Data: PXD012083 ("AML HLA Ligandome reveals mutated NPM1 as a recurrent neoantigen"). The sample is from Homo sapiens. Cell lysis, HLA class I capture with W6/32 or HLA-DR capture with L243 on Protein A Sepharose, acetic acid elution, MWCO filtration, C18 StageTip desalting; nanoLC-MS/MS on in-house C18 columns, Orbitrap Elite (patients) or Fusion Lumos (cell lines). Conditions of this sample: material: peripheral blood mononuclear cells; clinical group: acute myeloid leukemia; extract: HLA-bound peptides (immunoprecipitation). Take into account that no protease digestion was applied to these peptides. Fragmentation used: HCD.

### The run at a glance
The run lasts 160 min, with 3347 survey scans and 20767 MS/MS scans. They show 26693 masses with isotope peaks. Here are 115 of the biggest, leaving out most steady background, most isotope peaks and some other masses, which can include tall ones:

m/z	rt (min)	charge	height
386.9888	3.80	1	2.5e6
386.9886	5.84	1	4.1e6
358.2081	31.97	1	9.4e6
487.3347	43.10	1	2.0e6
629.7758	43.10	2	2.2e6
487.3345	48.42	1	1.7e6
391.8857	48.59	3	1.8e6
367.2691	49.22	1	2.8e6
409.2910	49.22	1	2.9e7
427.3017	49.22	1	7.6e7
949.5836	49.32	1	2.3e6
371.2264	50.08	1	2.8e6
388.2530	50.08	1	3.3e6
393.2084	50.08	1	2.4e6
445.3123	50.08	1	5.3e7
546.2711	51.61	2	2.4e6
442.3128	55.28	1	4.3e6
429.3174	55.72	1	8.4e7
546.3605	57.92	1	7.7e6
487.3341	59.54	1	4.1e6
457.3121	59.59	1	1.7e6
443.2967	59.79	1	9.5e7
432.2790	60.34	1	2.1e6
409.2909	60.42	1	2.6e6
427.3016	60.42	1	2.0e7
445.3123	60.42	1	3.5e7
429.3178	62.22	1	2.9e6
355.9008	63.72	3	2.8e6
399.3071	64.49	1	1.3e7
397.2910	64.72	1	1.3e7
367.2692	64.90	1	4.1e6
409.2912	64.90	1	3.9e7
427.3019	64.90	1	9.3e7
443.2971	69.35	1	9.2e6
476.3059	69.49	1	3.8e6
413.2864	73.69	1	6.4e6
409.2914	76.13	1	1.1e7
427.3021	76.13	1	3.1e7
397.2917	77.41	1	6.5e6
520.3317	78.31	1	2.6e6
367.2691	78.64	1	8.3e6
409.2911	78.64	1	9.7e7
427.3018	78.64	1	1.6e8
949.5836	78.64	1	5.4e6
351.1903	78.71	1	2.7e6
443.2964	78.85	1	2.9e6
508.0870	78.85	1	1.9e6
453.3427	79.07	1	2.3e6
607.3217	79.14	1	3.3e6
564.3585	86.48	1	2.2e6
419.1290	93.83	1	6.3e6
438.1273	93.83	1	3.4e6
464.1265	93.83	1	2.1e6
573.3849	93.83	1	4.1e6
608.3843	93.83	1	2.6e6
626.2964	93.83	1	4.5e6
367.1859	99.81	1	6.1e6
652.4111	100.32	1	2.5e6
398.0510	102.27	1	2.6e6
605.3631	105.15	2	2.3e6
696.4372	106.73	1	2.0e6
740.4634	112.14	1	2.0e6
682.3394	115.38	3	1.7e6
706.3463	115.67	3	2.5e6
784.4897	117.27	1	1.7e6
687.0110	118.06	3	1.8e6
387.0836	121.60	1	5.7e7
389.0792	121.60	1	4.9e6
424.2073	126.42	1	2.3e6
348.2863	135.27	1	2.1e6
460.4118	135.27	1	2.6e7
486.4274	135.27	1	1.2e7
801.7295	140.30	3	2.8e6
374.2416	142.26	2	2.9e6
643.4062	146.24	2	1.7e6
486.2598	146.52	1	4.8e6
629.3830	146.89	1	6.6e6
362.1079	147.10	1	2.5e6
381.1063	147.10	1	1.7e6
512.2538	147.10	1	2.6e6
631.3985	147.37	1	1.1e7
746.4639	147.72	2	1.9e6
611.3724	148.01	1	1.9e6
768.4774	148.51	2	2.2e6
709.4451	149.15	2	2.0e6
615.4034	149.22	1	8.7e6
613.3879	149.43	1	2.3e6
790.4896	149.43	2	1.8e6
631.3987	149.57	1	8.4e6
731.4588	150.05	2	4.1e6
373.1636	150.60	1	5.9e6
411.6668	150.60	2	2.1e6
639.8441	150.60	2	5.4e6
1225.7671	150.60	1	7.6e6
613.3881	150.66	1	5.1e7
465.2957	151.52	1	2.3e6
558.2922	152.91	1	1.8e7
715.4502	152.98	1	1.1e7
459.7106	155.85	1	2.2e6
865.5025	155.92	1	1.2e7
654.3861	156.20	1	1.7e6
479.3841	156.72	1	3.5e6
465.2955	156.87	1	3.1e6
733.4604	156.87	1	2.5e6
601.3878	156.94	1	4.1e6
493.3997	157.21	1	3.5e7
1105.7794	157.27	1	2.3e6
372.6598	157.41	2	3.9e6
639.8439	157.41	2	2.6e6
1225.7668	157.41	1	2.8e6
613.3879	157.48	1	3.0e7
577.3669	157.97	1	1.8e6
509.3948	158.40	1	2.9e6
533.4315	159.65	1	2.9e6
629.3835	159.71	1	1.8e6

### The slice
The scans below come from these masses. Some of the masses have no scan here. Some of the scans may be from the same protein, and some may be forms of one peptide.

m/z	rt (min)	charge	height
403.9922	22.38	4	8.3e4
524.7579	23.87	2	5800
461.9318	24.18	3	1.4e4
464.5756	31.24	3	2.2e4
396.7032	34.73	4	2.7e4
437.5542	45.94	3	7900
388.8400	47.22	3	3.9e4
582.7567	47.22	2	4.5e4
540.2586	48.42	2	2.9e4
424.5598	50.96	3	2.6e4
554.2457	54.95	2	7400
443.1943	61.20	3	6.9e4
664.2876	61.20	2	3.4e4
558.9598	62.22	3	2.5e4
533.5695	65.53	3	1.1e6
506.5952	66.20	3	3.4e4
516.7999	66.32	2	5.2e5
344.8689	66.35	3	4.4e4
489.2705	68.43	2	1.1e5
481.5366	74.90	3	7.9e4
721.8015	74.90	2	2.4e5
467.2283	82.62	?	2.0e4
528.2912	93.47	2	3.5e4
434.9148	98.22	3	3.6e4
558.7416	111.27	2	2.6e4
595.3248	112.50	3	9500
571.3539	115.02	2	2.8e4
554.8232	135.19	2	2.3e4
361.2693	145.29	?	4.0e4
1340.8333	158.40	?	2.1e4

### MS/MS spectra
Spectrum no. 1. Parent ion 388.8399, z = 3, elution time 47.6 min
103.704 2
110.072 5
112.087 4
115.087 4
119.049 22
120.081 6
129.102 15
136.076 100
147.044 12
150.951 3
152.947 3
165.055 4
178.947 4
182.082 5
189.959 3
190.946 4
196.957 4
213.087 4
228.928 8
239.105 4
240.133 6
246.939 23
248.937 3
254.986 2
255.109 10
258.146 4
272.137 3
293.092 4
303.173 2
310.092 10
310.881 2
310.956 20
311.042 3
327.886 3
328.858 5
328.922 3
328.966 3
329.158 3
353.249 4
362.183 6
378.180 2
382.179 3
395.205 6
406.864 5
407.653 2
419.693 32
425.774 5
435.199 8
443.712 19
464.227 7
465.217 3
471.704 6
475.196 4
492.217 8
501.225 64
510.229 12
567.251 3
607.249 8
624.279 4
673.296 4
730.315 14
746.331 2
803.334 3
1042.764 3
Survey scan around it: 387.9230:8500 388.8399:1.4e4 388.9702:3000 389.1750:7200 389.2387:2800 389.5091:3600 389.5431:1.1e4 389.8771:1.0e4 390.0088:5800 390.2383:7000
Ion assignments: 112.087 = immonium R-NH3, 136.076 = immonium Y, 182.082 = y1, 239.105 = y2, 272.137 = internal DR, 329.158 = internal DRG, 378.180 = y3-NH3, 395.205 = y3, 435.199 = b3, 443.712 = y7²⁺, 464.227 = a4, 475.196 = b4-NH3, 492.217 = b4, 501.225 = y8²⁺, 510.229 = y4, 673.296 = y5, 730.315 = y6
Candidates, best first: {"YDRGYDRGY": "99%"}
Protein: Transformer-2 protein homolog beta (TRA2B, P62995) (or a close relative)

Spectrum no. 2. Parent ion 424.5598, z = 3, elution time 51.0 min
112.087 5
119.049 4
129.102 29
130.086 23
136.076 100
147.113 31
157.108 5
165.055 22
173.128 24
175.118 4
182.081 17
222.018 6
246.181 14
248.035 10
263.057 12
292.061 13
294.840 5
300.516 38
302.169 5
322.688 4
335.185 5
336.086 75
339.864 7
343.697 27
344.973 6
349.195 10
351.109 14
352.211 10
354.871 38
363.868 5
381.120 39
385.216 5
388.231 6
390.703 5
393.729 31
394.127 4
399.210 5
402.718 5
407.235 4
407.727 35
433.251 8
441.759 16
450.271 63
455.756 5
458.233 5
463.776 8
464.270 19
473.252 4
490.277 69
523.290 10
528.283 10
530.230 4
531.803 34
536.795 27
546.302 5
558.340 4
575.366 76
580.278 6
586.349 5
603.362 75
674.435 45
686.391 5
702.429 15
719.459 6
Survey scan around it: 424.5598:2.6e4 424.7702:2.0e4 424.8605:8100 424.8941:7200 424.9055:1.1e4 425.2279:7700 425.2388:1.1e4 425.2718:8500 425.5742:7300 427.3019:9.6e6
Ion assignments: 112.087 = immonium R-NH3, 136.076 = immonium Y, 182.081 = y1, 335.185 = b5-NH3²⁺, 343.697 = b5²⁺, 399.210 = b6-NH3²⁺, 407.727 = b6²⁺, 455.756 = b7-NH3²⁺, 458.233 = y3, 464.270 = b7²⁺, 536.795 = b8-H2O²⁺, 686.391 = b5
Candidates, best first: {"RMNKRQLYY": "98%"}
Protein: Signal peptidase complex catalytic subunit SEC11A (SEC11A, P67812)

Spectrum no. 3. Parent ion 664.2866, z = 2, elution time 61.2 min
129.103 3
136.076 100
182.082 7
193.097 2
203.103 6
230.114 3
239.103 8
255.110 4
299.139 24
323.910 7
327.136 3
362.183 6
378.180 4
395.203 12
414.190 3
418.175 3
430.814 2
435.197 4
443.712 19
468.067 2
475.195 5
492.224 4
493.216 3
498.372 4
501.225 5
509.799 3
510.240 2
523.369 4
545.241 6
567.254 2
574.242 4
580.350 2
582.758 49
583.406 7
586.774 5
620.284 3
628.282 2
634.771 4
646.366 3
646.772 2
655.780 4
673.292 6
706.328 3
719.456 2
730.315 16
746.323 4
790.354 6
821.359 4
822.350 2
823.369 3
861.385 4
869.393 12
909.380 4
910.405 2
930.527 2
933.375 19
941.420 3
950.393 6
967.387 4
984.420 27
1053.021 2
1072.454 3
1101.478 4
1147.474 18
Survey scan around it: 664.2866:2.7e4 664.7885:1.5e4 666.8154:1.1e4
Compared with scan 1, the neutral mass is about 163.06 Da heavier. Shared peaks include scan 1's y1, y2, y3, y5, y6, y7²⁺ and y8²⁺.
Ion assignments: 136.076 = immonium Y, 182.082 = y1, 239.103 = y2, 299.139 = a2, 327.136 = b2, 378.180 = y3-NH3, 395.203 = y3, 435.197 = y7-NH3²⁺, 443.712 = y7²⁺, 492.224 = y4-H2O, 501.225 = y8²⁺, 545.241 = b8²⁺, 574.242 = y9-NH3²⁺, 582.758 = y9²⁺, 655.780 = parent-NH3²⁺, 673.292 = y5, 730.315 = y6, 869.393 = y7-NH3, 933.375 = b7, 984.420 = y8-NH3, 1072.454 = b8-NH3, 1147.474 = y9-NH3
Candidates, best first: {"YYDRGYDRGY": "99%"}
Protein: Transformer-2 protein homolog beta (TRA2B, P62995) (or a close relative)

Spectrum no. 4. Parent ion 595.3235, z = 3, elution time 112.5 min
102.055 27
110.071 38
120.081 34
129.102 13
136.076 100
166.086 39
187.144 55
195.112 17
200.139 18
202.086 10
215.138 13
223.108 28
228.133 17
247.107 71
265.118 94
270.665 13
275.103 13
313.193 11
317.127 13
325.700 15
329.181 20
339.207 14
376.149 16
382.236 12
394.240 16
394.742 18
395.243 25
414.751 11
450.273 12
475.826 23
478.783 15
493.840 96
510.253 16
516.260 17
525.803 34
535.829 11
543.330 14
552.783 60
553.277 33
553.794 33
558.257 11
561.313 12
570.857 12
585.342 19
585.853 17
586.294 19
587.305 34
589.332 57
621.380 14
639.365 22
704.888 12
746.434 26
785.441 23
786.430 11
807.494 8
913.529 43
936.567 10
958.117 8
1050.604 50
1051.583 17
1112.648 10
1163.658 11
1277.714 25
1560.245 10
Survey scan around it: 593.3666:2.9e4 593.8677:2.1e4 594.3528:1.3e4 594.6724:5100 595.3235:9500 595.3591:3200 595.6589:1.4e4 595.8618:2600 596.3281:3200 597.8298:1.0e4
Ion assignments: 102.055 = a1, 110.071 = immonium H, 120.081 = immonium F, 136.076 = immonium Y, 166.086 = y1, 187.144 = internal TI-CO, 200.139 = internal IN-CO, 215.138 = internal TI, 223.108 = y2, 228.133 = internal IN, 265.118 = a2, 275.103 = b2-H2O, 329.181 = internal TIN, 376.149 = b3-H2O, 516.260 = y5, 525.803 = y9²⁺, 589.332 = parent-H2O³⁺, 639.365 = y11²⁺, 746.434 = y13²⁺, 785.441 = y7, 913.529 = y8, 1050.604 = y9, 1163.658 = y10, 1277.714 = y11
Candidates, best first: {"EYTINIHKRIHGVGF": "99%"}
Protein: Large ribosomal subunit protein eL31 (RPL31, P62899)

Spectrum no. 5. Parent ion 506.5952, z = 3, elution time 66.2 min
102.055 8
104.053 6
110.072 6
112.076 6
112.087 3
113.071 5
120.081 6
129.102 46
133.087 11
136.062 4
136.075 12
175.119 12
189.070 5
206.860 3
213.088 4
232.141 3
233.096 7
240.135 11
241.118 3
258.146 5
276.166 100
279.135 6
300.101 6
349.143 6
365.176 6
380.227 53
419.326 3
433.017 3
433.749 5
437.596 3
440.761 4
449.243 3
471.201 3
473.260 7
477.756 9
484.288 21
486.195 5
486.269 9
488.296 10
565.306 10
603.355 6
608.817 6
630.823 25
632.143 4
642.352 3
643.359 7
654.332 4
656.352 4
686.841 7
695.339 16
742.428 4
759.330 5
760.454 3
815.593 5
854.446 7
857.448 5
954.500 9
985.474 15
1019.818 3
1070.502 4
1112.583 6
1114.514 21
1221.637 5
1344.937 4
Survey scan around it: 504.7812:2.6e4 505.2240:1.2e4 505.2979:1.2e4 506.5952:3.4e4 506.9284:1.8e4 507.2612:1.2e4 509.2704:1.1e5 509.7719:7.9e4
Ion assignments: 102.055 = immonium E, 104.053 = immonium M, 112.087 = immonium R-NH3, 175.119 = y1, 189.070 = internal MG, 213.088 = internal PD, 240.135 = b2-H2O, 241.118 = b2-NH3, 258.146 = b2, 276.166 = y2, 380.227 = y6²⁺, 477.756 = y8-NH3²⁺, 484.288 = internal DVRI, 486.269 = y8²⁺, 565.306 = y10²⁺, 630.823 = y11²⁺, 643.359 = y5-NH3, 686.841 = y12-NH3²⁺, 695.339 = y12²⁺, 742.428 = y6-NH3, 759.330 = b7, 857.448 = y7-NH3, 954.500 = y8-NH3, 1112.583 = y10-NH3
Candidates, best first: {"KEMGTPDVRIDTR": "99%"}
Protein: Large ribosomal subunit protein eL31 (RPL31, P62899)

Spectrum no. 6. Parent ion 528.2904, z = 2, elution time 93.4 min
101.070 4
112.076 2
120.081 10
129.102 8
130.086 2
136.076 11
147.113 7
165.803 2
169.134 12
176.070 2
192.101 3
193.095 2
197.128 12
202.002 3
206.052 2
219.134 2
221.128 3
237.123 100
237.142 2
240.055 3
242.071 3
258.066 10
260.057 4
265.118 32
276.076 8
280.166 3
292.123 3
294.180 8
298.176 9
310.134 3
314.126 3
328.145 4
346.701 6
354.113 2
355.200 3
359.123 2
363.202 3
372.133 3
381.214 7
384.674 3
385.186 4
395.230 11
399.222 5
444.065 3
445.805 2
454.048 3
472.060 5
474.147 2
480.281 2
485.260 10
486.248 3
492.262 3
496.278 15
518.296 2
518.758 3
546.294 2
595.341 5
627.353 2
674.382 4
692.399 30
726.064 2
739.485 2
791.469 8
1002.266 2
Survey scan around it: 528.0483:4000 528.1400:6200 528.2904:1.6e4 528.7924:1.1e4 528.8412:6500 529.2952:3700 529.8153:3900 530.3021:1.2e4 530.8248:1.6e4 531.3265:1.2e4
Ion assignments: 120.081 = immonium F, 129.102 = y1-H2O, 130.086 = y1-NH3, 136.076 = immonium Y, 147.113 = y1, 169.134 = internal VP-CO, 197.128 = internal VP, 237.123 = a2, 265.118 = b2, 294.180 = y2, 298.176 = y5²⁺, 346.701 = y6²⁺, 395.230 = y3, 399.222 = internal PVTT, 496.278 = y4, 546.294 = internal PVTTF, 595.341 = y5, 674.382 = y6-H2O, 692.399 = y6, 791.469 = y7
Candidates, best first: {"TYVPVTTFK": "99%"}
Protein: Large ribosomal subunit protein eL31 (RPL31, P62899)

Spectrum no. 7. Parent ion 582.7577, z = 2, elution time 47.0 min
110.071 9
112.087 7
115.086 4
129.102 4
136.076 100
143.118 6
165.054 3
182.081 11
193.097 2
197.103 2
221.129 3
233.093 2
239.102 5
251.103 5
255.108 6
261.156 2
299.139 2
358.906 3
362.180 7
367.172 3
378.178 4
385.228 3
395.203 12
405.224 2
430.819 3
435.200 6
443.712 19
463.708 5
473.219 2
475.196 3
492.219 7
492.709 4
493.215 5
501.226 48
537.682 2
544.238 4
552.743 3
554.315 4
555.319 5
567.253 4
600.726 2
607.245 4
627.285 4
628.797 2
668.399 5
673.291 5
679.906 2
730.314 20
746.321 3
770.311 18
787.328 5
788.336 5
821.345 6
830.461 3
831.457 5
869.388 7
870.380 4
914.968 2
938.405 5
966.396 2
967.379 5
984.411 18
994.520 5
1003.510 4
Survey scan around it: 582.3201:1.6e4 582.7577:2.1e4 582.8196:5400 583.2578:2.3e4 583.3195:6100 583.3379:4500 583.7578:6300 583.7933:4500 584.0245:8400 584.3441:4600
Same neutral mass as scan 1, at another charge. Recurring here: scan 1's b4, y1, y2, y3, y5, y6, y7²⁺ and y8²⁺.
Ion assignments: 112.087 = immonium R-NH3, 136.076 = immonium Y, 182.081 = y1, 239.102 = y2, 251.103 = a2, 378.178 = y3-NH3, 395.203 = y3, 435.200 = b3, 443.712 = y7²⁺, 463.708 = b7²⁺, 475.196 = b4-NH3, 492.219 = b4, 492.709 = y8-NH3²⁺, 501.226 = y8²⁺, 673.291 = y5, 730.314 = y6, 770.311 = b6, 869.388 = y7-NH3, 966.396 = b8-NH3, 984.411 = y8-NH3
Candidates, best first: {"YDRGYDRGY": "99%"}
Protein: Transformer-2 protein homolog beta (TRA2B, P62995) (or a close relative)

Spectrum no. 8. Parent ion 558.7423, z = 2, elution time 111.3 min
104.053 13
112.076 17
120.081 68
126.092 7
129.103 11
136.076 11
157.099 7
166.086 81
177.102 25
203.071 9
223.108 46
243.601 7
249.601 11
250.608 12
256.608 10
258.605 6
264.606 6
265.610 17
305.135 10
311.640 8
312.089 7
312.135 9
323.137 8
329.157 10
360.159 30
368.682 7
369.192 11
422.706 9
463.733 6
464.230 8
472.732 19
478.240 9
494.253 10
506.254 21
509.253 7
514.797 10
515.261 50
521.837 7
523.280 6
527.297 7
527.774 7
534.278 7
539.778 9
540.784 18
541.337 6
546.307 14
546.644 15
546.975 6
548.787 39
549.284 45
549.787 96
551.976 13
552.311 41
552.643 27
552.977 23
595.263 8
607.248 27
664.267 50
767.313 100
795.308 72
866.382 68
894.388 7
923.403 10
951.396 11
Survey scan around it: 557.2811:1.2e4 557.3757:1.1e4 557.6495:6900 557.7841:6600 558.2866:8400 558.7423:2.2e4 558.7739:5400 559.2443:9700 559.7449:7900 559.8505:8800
Ion assignments: 104.053 = immonium M, 120.081 = immonium F, 136.076 = immonium Y, 166.086 = y1, 223.108 = y2, 329.157 = b3, 607.248 = b5, 664.267 = b6, 767.313 = a7, 795.308 = b7, 923.403 = a9, 951.396 = b9
Candidates, best first: {"GDRYDGMVGF": "99%"}
Protein: Heterogeneous nuclear ribonucleoprotein K (HNRNPK, P61978)

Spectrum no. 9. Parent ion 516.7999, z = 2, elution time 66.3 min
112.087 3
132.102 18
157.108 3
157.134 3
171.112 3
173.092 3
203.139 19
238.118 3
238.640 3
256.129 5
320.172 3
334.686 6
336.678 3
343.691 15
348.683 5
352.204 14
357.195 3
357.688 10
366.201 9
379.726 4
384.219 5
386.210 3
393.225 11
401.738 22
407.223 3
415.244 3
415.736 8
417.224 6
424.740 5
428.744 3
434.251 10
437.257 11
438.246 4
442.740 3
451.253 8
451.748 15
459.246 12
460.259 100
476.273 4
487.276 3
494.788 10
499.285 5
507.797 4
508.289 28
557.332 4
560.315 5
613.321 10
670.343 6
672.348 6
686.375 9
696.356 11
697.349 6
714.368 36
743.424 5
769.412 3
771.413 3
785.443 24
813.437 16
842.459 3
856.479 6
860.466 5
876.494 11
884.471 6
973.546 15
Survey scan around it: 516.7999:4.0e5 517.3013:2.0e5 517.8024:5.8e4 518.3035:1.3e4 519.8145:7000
Ion assignments: 112.087 = immonium R-NH3, 132.102 = y1, 203.139 = y2, 238.118 = internal PGT-H2O, 256.129 = internal PGT, 320.172 = b2, 357.195 = b6-H2O²⁺, 357.688 = b6-NH3²⁺, 366.201 = b6²⁺, 407.223 = b7-NH3²⁺, 415.736 = b7²⁺, 417.224 = internal YRP, 442.740 = b8-NH3²⁺, 451.253 = b8²⁺, 459.246 = b3-NH3, 476.273 = b3, 507.797 = parent-H2O²⁺, 508.289 = parent-NH3²⁺, 557.332 = y6, 613.321 = b5-NH3, 714.368 = b6-NH3, 813.437 = b7-NH3, 876.494 = y8, 884.471 = b8-NH3
Candidates, best first: {"RYRPGTVAL": "99%"}
Protein: Histone H3.1 (H3C1, P68431) (or a close relative)

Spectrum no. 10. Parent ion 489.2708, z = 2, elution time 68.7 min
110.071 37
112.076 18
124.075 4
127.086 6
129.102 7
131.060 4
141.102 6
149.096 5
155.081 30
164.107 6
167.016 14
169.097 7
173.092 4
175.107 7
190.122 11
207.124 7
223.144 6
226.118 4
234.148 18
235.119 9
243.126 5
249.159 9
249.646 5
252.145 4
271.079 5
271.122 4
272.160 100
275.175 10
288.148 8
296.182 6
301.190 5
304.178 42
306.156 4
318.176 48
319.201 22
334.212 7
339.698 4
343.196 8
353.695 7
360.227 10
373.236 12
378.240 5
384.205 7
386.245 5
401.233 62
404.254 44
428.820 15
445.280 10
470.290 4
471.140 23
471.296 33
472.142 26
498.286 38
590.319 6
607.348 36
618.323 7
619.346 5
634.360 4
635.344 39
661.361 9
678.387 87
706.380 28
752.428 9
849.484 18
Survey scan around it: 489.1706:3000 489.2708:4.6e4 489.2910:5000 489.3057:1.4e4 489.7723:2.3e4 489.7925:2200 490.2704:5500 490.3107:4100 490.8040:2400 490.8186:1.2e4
Ion assignments: 110.071 = immonium H, 175.107 = y2, 226.118 = internal APG, 249.646 = b4²⁺, 271.122 = b2-NH3, 272.160 = y3, 288.148 = b2, 306.156 = internal PHA, 318.176 = b5²⁺, 343.196 = y4, 353.695 = b6²⁺, 373.236 = a3, 384.205 = b3-NH3, 401.233 = b3, 470.290 = a4, 498.286 = b4, 607.348 = a5, 618.323 = b5-NH3, 635.344 = b5, 678.387 = a6, 706.380 = b6
Candidates, best first: {"RMLPHAPGV": "99%"}
Protein: Histone deacetylase 1 (HDAC1, Q13547) (or a close relative)

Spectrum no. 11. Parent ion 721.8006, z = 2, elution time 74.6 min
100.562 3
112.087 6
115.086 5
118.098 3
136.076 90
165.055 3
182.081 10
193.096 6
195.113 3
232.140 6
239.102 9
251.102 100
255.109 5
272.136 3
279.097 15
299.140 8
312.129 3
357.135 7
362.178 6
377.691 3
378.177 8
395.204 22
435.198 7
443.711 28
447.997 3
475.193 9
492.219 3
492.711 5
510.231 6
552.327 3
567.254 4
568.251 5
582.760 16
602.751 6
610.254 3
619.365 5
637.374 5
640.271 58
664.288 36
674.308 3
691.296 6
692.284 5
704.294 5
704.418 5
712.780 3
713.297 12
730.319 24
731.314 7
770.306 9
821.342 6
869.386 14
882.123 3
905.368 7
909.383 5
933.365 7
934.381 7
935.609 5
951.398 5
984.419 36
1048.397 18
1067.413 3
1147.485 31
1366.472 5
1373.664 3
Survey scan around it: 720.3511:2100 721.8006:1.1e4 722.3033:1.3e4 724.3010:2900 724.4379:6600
Compared with scan 3, this peptide measures about 115.03 Da heavier. Recurring here: scan 3's y1, y2, y3, y6, y7²⁺ and y9²⁺. Shifted by that mass, divided by the ion's charge: scan 3's b7 to 1048.397 (b8 here), b8²⁺ to 602.751 (b9²⁺ here).
Ion assignments: 112.087 = immonium R-NH3, 136.076 = immonium Y, 182.081 = y1, 239.102 = y2, 251.102 = a2, 272.136 = internal DR, 279.097 = b2, 378.177 = y3-NH3, 395.204 = y3, 435.198 = y7-NH3²⁺, 443.711 = y7²⁺, 492.219 = y4-H2O, 492.711 = y8-NH3²⁺, 510.231 = y4, 582.760 = y9²⁺, 602.751 = b9²⁺, 664.288 = y10²⁺, 713.297 = b5, 730.319 = y6, 770.306 = b6, 869.386 = y7-NH3, 933.365 = b7, 984.419 = y8-NH3, 1048.397 = b8, 1147.485 = y9-NH3
Candidates, best first: {"DYYDRGYDRGY": "99%"}
Protein: Transformer-2 protein homolog beta (TRA2B, P62995)

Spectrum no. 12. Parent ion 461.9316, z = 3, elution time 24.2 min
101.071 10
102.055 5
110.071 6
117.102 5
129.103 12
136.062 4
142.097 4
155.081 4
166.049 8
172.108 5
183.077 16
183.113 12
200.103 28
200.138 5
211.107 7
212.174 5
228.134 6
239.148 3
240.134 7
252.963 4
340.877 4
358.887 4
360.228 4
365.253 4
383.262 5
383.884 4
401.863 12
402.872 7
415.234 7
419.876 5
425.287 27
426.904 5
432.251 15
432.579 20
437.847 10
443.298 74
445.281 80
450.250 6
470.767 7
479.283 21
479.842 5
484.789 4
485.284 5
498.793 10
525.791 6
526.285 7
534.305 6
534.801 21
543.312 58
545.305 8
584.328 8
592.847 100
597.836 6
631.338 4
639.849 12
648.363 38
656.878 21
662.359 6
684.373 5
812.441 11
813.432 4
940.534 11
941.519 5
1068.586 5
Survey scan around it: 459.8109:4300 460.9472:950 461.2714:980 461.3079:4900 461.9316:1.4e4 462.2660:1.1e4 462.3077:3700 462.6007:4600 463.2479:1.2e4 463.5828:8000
Ion assignments: 101.071 = immonium Q, 102.055 = immonium E, 172.108 = a2, 183.077 = b2-NH3, 200.103 = b2, 200.138 = internal QV-CO, 228.134 = internal QV, 415.234 = y7²⁺, 470.767 = y8-NH3²⁺, 479.283 = y8²⁺, 534.305 = y9-H2O²⁺, 534.801 = y9-NH3²⁺, 543.312 = y9²⁺, 545.305 = y5, 584.328 = y10-NH3²⁺, 592.847 = y10²⁺, 648.363 = y11-NH3²⁺, 656.878 = y11²⁺, 684.373 = y6-NH3, 812.441 = y7-NH3, 940.534 = y8-NH3, 1068.586 = y9-NH3
Candidates, best first: {"AQVQKQRARELG": "99%"}
Protein: Calpain-1 catalytic subunit (CAPN1, P07384)

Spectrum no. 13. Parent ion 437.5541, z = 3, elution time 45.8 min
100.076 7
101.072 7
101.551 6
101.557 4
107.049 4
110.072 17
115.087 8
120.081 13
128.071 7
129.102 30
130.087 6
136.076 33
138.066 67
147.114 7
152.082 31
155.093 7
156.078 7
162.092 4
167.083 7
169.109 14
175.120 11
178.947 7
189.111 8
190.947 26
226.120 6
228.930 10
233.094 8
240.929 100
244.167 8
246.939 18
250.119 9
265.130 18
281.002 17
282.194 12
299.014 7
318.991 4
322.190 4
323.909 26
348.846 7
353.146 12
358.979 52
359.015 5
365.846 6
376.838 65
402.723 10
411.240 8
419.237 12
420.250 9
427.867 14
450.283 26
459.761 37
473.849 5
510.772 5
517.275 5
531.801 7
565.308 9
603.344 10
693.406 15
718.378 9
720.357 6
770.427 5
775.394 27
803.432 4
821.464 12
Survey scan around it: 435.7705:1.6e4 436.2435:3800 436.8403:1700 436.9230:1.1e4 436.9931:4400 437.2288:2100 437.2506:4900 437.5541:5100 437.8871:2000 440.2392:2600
Ion assignments: 101.072 = immonium Q, 120.081 = immonium F, 136.076 = immonium Y, 250.119 = a2, 322.190 = y2, 402.723 = y6-NH3²⁺, 411.240 = y6²⁺, 450.283 = y3, 459.761 = y7²⁺, 517.275 = y8²⁺, 565.308 = y4, 693.406 = y5, 821.464 = y6
Candidates, best first: {"NYDPQKDKRF": "99%"}
Protein: Large ribosomal subunit protein uL1 (RPL10A, P62906)

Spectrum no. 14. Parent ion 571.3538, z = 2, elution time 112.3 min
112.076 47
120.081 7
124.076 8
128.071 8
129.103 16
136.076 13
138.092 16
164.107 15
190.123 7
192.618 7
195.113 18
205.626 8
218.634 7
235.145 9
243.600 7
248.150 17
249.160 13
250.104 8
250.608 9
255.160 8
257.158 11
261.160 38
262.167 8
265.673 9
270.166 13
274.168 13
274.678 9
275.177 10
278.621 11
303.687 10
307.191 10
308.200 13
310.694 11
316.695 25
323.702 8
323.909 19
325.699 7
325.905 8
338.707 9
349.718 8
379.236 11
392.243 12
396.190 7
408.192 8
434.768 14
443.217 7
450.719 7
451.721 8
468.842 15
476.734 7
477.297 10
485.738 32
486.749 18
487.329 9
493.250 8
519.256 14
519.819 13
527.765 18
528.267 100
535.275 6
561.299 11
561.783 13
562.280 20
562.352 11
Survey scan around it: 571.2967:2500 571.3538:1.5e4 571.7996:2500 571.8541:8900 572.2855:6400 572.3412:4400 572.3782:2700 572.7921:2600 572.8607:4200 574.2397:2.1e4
Ion assignments: none
Candidates, best first: unassigned

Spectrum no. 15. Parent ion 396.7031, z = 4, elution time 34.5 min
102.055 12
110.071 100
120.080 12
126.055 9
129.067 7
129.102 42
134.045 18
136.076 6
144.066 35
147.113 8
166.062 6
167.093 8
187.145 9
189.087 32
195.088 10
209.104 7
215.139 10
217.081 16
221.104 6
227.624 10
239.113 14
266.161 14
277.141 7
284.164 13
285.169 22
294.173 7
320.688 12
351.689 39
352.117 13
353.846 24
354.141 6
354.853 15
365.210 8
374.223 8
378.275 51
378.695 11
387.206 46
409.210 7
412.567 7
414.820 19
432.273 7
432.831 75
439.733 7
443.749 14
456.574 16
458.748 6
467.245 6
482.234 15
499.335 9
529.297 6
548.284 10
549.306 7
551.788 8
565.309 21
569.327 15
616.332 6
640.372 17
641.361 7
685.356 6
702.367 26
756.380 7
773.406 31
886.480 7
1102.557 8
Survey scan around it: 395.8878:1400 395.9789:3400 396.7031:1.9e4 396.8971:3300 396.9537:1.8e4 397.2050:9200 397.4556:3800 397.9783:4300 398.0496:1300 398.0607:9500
Ion assignments: 102.055 = immonium E, 110.071 = immonium H, 120.080 = immonium F, 134.045 = y1, 189.087 = a2, 209.104 = internal AH, 217.081 = b2, 221.104 = internal TH-H2O, 239.113 = internal TH, 266.161 = internal HK, 351.689 = y5²⁺, 354.141 = b3, 378.695 = y6-NH3²⁺, 387.206 = y6²⁺, 409.210 = y3, 432.273 = internal RFK, 443.749 = y7²⁺, 456.574 = y11³⁺, 482.234 = b4, 548.284 = y4-NH3, 551.788 = y9²⁺, 565.309 = y4, 569.327 = internal HRFK, 702.367 = y5, 756.380 = y6-NH3, 773.406 = y6, 886.480 = y7, 1102.557 = y9
Candidates, best first: {"DTHKSEIAHRFKD": "99%"}
Protein: Albumin (ALB, P02769, Bos taurus), a common contaminant

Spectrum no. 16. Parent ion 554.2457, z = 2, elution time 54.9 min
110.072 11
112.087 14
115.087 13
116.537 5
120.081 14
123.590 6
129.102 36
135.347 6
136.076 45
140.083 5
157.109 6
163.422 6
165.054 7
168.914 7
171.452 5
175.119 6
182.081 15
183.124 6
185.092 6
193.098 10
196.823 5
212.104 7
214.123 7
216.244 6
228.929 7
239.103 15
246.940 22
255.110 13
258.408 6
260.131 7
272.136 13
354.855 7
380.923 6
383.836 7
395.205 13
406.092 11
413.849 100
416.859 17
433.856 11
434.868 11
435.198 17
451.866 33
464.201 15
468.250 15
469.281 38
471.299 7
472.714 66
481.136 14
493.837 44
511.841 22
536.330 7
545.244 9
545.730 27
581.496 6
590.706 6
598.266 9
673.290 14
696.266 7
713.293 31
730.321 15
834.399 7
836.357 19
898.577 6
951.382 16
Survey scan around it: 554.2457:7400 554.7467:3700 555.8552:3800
Ion assignments: 112.087 = immonium R-NH3, 136.076 = immonium Y, 182.081 = y1, 239.103 = y2, 255.110 = b2-NH3, 272.136 = b2, 395.205 = y3, 435.198 = b3, 545.244 = parent-H2O²⁺, 545.730 = parent-NH3²⁺, 598.266 = b4, 673.290 = y5, 696.266 = b5-NH3, 713.293 = b5, 836.357 = y6, 951.382 = y7
Candidates, best first: {"RDYYDRGY": "99%"}
Protein: Transformer-2 protein homolog beta (TRA2B, P62995)

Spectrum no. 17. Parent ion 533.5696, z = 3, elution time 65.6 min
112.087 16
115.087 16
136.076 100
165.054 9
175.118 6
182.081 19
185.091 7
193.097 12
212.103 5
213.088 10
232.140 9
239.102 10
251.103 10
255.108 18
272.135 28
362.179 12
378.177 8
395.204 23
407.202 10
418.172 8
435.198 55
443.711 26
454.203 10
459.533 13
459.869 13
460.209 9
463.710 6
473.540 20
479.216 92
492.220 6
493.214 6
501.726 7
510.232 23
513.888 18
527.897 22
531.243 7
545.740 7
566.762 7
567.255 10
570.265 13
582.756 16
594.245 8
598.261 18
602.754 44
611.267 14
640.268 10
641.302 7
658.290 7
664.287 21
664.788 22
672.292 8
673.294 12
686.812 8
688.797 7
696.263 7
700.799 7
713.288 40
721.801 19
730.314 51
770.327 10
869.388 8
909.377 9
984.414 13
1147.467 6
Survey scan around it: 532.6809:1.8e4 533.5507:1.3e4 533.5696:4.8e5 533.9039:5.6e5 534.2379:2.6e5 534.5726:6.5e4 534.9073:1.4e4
Compared with scan 11, the neutral mass is about 156.10 Da heavier. Recurring here: scan 11's y1, y2, y3, y4, y6, y7²⁺, y9²⁺ and y10²⁺. Shifted by that mass: scan 11's b2 to 435.198 (b3 here), b5 to 869.388 (b6 here).
Ion assignments: 112.087 = immonium R-NH3, 136.076 = immonium Y, 182.081 = y1, 239.102 = y2, 255.108 = b2-NH3, 272.135 = b2, 378.177 = y3-NH3, 395.204 = y3, 407.202 = a3, 418.172 = b3-NH3, 435.198 = b3, 443.711 = y7²⁺, 463.710 = b7²⁺, 492.220 = y4-H2O, 510.232 = y4, 527.897 = parent-NH3³⁺, 570.265 = a4, 582.756 = y9²⁺, 594.245 = b9-NH3²⁺, 598.261 = b4, 602.754 = b9²⁺, 664.287 = y10²⁺, 664.788 = y10²⁺+i, 672.292 = b10-NH3²⁺, 673.294 = y5, 696.263 = b5-NH3, 700.799 = b11-NH3²⁺, 713.288 = b5, 721.801 = y11²⁺, 730.314 = y6, 869.388 = b6, 909.377 = b7-NH3, 984.414 = y8-NH3
Candidates, best first: {"RDYYDRGYDRGY": "99%"}
Protein: Transformer-2 protein homolog beta (TRA2B, P62995)

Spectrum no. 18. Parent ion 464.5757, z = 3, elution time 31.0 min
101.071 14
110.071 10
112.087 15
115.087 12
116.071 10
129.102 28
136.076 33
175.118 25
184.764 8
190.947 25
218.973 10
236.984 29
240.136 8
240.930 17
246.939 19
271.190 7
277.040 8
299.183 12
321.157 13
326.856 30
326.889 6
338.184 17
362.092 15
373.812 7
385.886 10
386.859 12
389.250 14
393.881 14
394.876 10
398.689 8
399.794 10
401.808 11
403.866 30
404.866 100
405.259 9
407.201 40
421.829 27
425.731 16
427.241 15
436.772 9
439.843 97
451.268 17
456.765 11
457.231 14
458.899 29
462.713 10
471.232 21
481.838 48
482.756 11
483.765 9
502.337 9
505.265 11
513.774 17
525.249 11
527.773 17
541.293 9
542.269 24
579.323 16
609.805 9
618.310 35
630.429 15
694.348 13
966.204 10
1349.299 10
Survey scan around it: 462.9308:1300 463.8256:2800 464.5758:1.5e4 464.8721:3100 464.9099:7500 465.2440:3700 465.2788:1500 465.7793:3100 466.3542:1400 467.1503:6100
Ion assignments: 101.071 = immonium Q, 112.087 = immonium R-NH3, 136.076 = immonium Y, 175.118 = y1, 271.190 = a3, 299.183 = b3, 321.157 = y2-NH3, 338.184 = y2, 398.689 = b7-NH3²⁺, 407.201 = b7²⁺, 425.731 = y6²⁺, 427.241 = b4, 451.268 = y3, 458.899 = parent-NH3³⁺, 462.713 = b8-NH3²⁺, 471.232 = b8²⁺, 525.249 = b5-NH3, 527.773 = b9²⁺, 542.269 = b5, 579.323 = y4, 609.805 = y10-NH3²⁺, 618.310 = y10²⁺, 694.348 = y5
Candidates, best first: {"RAAQDRDQIYR": "99%"}
Protein: Transformer-2 protein homolog beta (TRA2B, P62995)

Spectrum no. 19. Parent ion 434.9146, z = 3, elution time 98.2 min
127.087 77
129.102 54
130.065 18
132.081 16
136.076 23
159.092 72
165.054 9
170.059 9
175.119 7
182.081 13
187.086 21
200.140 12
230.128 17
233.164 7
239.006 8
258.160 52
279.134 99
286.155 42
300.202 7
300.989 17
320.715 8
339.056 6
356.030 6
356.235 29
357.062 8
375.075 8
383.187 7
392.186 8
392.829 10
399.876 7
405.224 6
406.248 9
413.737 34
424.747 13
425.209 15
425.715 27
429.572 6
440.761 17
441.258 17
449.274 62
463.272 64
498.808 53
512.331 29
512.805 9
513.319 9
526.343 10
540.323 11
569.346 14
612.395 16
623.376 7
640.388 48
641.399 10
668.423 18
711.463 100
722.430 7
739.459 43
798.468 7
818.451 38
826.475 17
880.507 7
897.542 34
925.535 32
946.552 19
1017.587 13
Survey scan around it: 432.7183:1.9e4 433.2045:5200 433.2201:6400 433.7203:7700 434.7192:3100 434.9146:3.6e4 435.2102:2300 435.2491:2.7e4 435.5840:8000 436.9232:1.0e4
Ion assignments: 136.076 = immonium Y, 159.092 = immonium W, 182.081 = y1, 258.160 = a2, 279.134 = y2, 286.155 = b2, 406.248 = b7²⁺, 441.258 = internal GIRN, 463.272 = b8²⁺, 512.805 = b9²⁺, 818.451 = y7, 897.542 = a8, 925.535 = b8, 946.552 = y8, 1017.587 = y9
Candidates, best first: {"VWAKGIRNVPY": "99%"}
Protein: Large ribosomal subunit protein eL31 (RPL31, P62899)

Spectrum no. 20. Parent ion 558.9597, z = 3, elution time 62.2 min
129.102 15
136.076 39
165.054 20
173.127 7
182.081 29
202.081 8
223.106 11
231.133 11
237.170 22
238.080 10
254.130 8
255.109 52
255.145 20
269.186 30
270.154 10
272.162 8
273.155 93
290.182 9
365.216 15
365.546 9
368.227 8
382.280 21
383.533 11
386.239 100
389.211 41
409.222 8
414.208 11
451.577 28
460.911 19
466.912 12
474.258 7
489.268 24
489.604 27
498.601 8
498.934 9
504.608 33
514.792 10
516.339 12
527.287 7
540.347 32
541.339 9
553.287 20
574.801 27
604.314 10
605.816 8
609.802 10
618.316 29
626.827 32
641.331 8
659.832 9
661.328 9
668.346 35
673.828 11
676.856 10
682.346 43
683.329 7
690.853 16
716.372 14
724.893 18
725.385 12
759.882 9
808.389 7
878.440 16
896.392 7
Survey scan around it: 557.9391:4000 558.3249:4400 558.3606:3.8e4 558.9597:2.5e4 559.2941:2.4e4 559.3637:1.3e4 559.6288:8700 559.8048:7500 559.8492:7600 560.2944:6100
Ion assignments: 136.076 = immonium Y, 182.081 = y1, 255.145 = b4-H2O²⁺, 414.208 = b3, 527.287 = b4, 553.287 = parent-NH3³⁺, 574.801 = y9²⁺, 618.316 = b10-NH3²⁺, 626.827 = b10²⁺, 641.331 = b5, 682.346 = b11-NH3²⁺, 690.853 = b11²⁺, 759.882 = y12²⁺, 878.440 = y7
Candidates, best first: {"REQLNRPRDSQLY": "99%"}
Protein: Small ribosomal subunit protein mS34 (MRPS34, P82930)

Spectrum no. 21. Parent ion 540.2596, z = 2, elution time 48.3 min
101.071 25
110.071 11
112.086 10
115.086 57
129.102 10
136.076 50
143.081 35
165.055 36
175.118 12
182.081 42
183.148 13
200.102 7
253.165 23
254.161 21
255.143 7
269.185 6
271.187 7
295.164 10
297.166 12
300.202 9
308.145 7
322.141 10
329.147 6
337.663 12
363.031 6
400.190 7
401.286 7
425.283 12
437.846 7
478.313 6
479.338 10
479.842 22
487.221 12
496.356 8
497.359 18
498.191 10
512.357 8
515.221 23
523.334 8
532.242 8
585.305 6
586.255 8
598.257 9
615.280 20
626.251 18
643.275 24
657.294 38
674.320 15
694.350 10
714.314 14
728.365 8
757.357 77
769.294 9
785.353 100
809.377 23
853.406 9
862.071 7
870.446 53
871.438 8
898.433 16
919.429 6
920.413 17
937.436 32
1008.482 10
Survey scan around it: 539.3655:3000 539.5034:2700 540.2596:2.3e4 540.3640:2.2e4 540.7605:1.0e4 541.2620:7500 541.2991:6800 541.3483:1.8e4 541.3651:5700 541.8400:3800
Ion assignments: 101.071 = immonium Q, 112.086 = immonium R-NH3, 115.086 = a2, 136.076 = immonium Y, 143.081 = b2, 182.081 = y1, 295.164 = y2, 329.147 = b6²⁺, 515.221 = internal QDRD, 657.294 = b6, 694.350 = y5, 757.357 = a7, 785.353 = b7, 809.377 = y6, 870.446 = a8, 898.433 = b8, 919.429 = y7-H2O, 920.413 = y7-NH3, 937.436 = y7, 1008.482 = y8
Candidates, best first: {"AAQDRDQIY": "99%"}
Protein: Transformer-2 protein homolog beta (TRA2B, P62995)

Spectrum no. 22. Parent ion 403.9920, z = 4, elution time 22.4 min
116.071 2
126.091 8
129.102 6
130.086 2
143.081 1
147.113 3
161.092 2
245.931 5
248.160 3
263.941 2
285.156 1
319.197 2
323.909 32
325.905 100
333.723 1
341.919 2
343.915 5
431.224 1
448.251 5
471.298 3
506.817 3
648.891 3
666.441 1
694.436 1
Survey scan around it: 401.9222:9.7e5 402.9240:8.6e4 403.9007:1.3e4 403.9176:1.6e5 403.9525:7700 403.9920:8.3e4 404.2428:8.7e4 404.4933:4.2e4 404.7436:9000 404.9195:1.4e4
Ion assignments: 431.224 = y4, 506.817 = y9²⁺, 648.891 = b11²⁺
Candidates, best first: {"KSKEQKALRLNINA": "60%"}
Protein: Class E basic helix-loop-helix protein 22 (BHLHE22, Q8NFJ8), if the peptide is right

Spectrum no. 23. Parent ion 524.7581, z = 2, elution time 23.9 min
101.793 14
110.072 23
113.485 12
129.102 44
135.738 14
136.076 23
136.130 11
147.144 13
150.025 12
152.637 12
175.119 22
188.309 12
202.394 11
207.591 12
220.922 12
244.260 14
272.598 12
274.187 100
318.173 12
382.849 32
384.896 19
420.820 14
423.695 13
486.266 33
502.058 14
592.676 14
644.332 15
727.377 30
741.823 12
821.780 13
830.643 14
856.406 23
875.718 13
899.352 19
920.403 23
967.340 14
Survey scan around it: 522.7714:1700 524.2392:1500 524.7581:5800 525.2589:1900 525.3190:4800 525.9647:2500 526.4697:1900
Ion assignments: 175.119 = y1, 274.187 = y2, 486.266 = y4, 644.332 = y6, 920.403 = y8
Candidates, best first: {"KEM(ox)GTPDVR": "99%"}
Protein: Large ribosomal subunit protein eL31 (RPL31, P62899)

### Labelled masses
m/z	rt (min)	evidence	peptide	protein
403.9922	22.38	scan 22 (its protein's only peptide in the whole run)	KSKEQKALRLNINA (uncertain)	BHLHE22, if the peptide is right (rests on one peptide)
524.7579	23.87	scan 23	KEM(ox)GTPDVR	RPL31
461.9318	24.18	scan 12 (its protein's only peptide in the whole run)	AQVQKQRARELG	CAPN1 (rests on one peptide)
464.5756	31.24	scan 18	RAAQDRDQIYR	TRA2B
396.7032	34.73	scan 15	DTHKSEIAHRFKD	ALB of Bos taurus, a contaminant
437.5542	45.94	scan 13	NYDPQKDKRF	RPL10A
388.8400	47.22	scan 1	YDRGYDRGY	TRA2B (or a close relative)
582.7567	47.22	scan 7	YDRGYDRGY	TRA2B (or a close relative)
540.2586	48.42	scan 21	AAQDRDQIY	TRA2B
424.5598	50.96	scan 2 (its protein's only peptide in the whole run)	RMNKRQLYY	SEC11A (rests on one peptide)
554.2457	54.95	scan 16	RDYYDRGY	TRA2B
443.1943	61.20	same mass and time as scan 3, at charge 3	YYDRGYDRGY	TRA2B (or a close relative)
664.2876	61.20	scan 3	YYDRGYDRGY	TRA2B (or a close relative)
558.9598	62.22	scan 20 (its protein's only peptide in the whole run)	REQLNRPRDSQLY	MRPS34 (rests on one peptide)
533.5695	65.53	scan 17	RDYYDRGYDRGY	TRA2B
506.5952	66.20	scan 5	KEMGTPDVRIDTR	RPL31
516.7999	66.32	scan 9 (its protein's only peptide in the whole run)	RYRPGTVAL	H3C1 (or a close relative) (rests on one peptide)
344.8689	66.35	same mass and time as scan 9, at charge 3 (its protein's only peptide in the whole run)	RYRPGTVAL	H3C1 (or a close relative) (rests on one peptide)
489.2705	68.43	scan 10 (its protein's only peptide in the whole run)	RMLPHAPGV	HDAC1 (or a close relative) (rests on one peptide)
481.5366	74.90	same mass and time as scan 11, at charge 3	DYYDRGYDRGY	TRA2B
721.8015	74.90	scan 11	DYYDRGYDRGY	TRA2B
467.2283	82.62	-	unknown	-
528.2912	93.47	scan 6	TYVPVTTFK	RPL31
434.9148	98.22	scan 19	VWAKGIRNVPY	RPL31
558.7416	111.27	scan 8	GDRYDGMVGF	HNRNPK
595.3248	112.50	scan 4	EYTINIHKRIHGVGF	RPL31
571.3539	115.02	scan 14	unknown	-
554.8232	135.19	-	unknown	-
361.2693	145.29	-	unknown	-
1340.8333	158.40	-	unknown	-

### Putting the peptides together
- Scans 1, 3, 7, 11, 16, 17, 18 and 21: 7 peptides of Transformer-2 protein homolog beta (TRA2B, P62995). These scans cover residues 219-230 and 251-261 of its 288 residues. 2 of the peptides could also come from a close relative.
- Scans 4, 5, 6, 19 and 23: 5 peptides of Large ribosomal subunit protein eL31 (RPL31, P62899). These scans cover residues 24-38, 55-67, 72-82 and 107-115 of its 125 residues.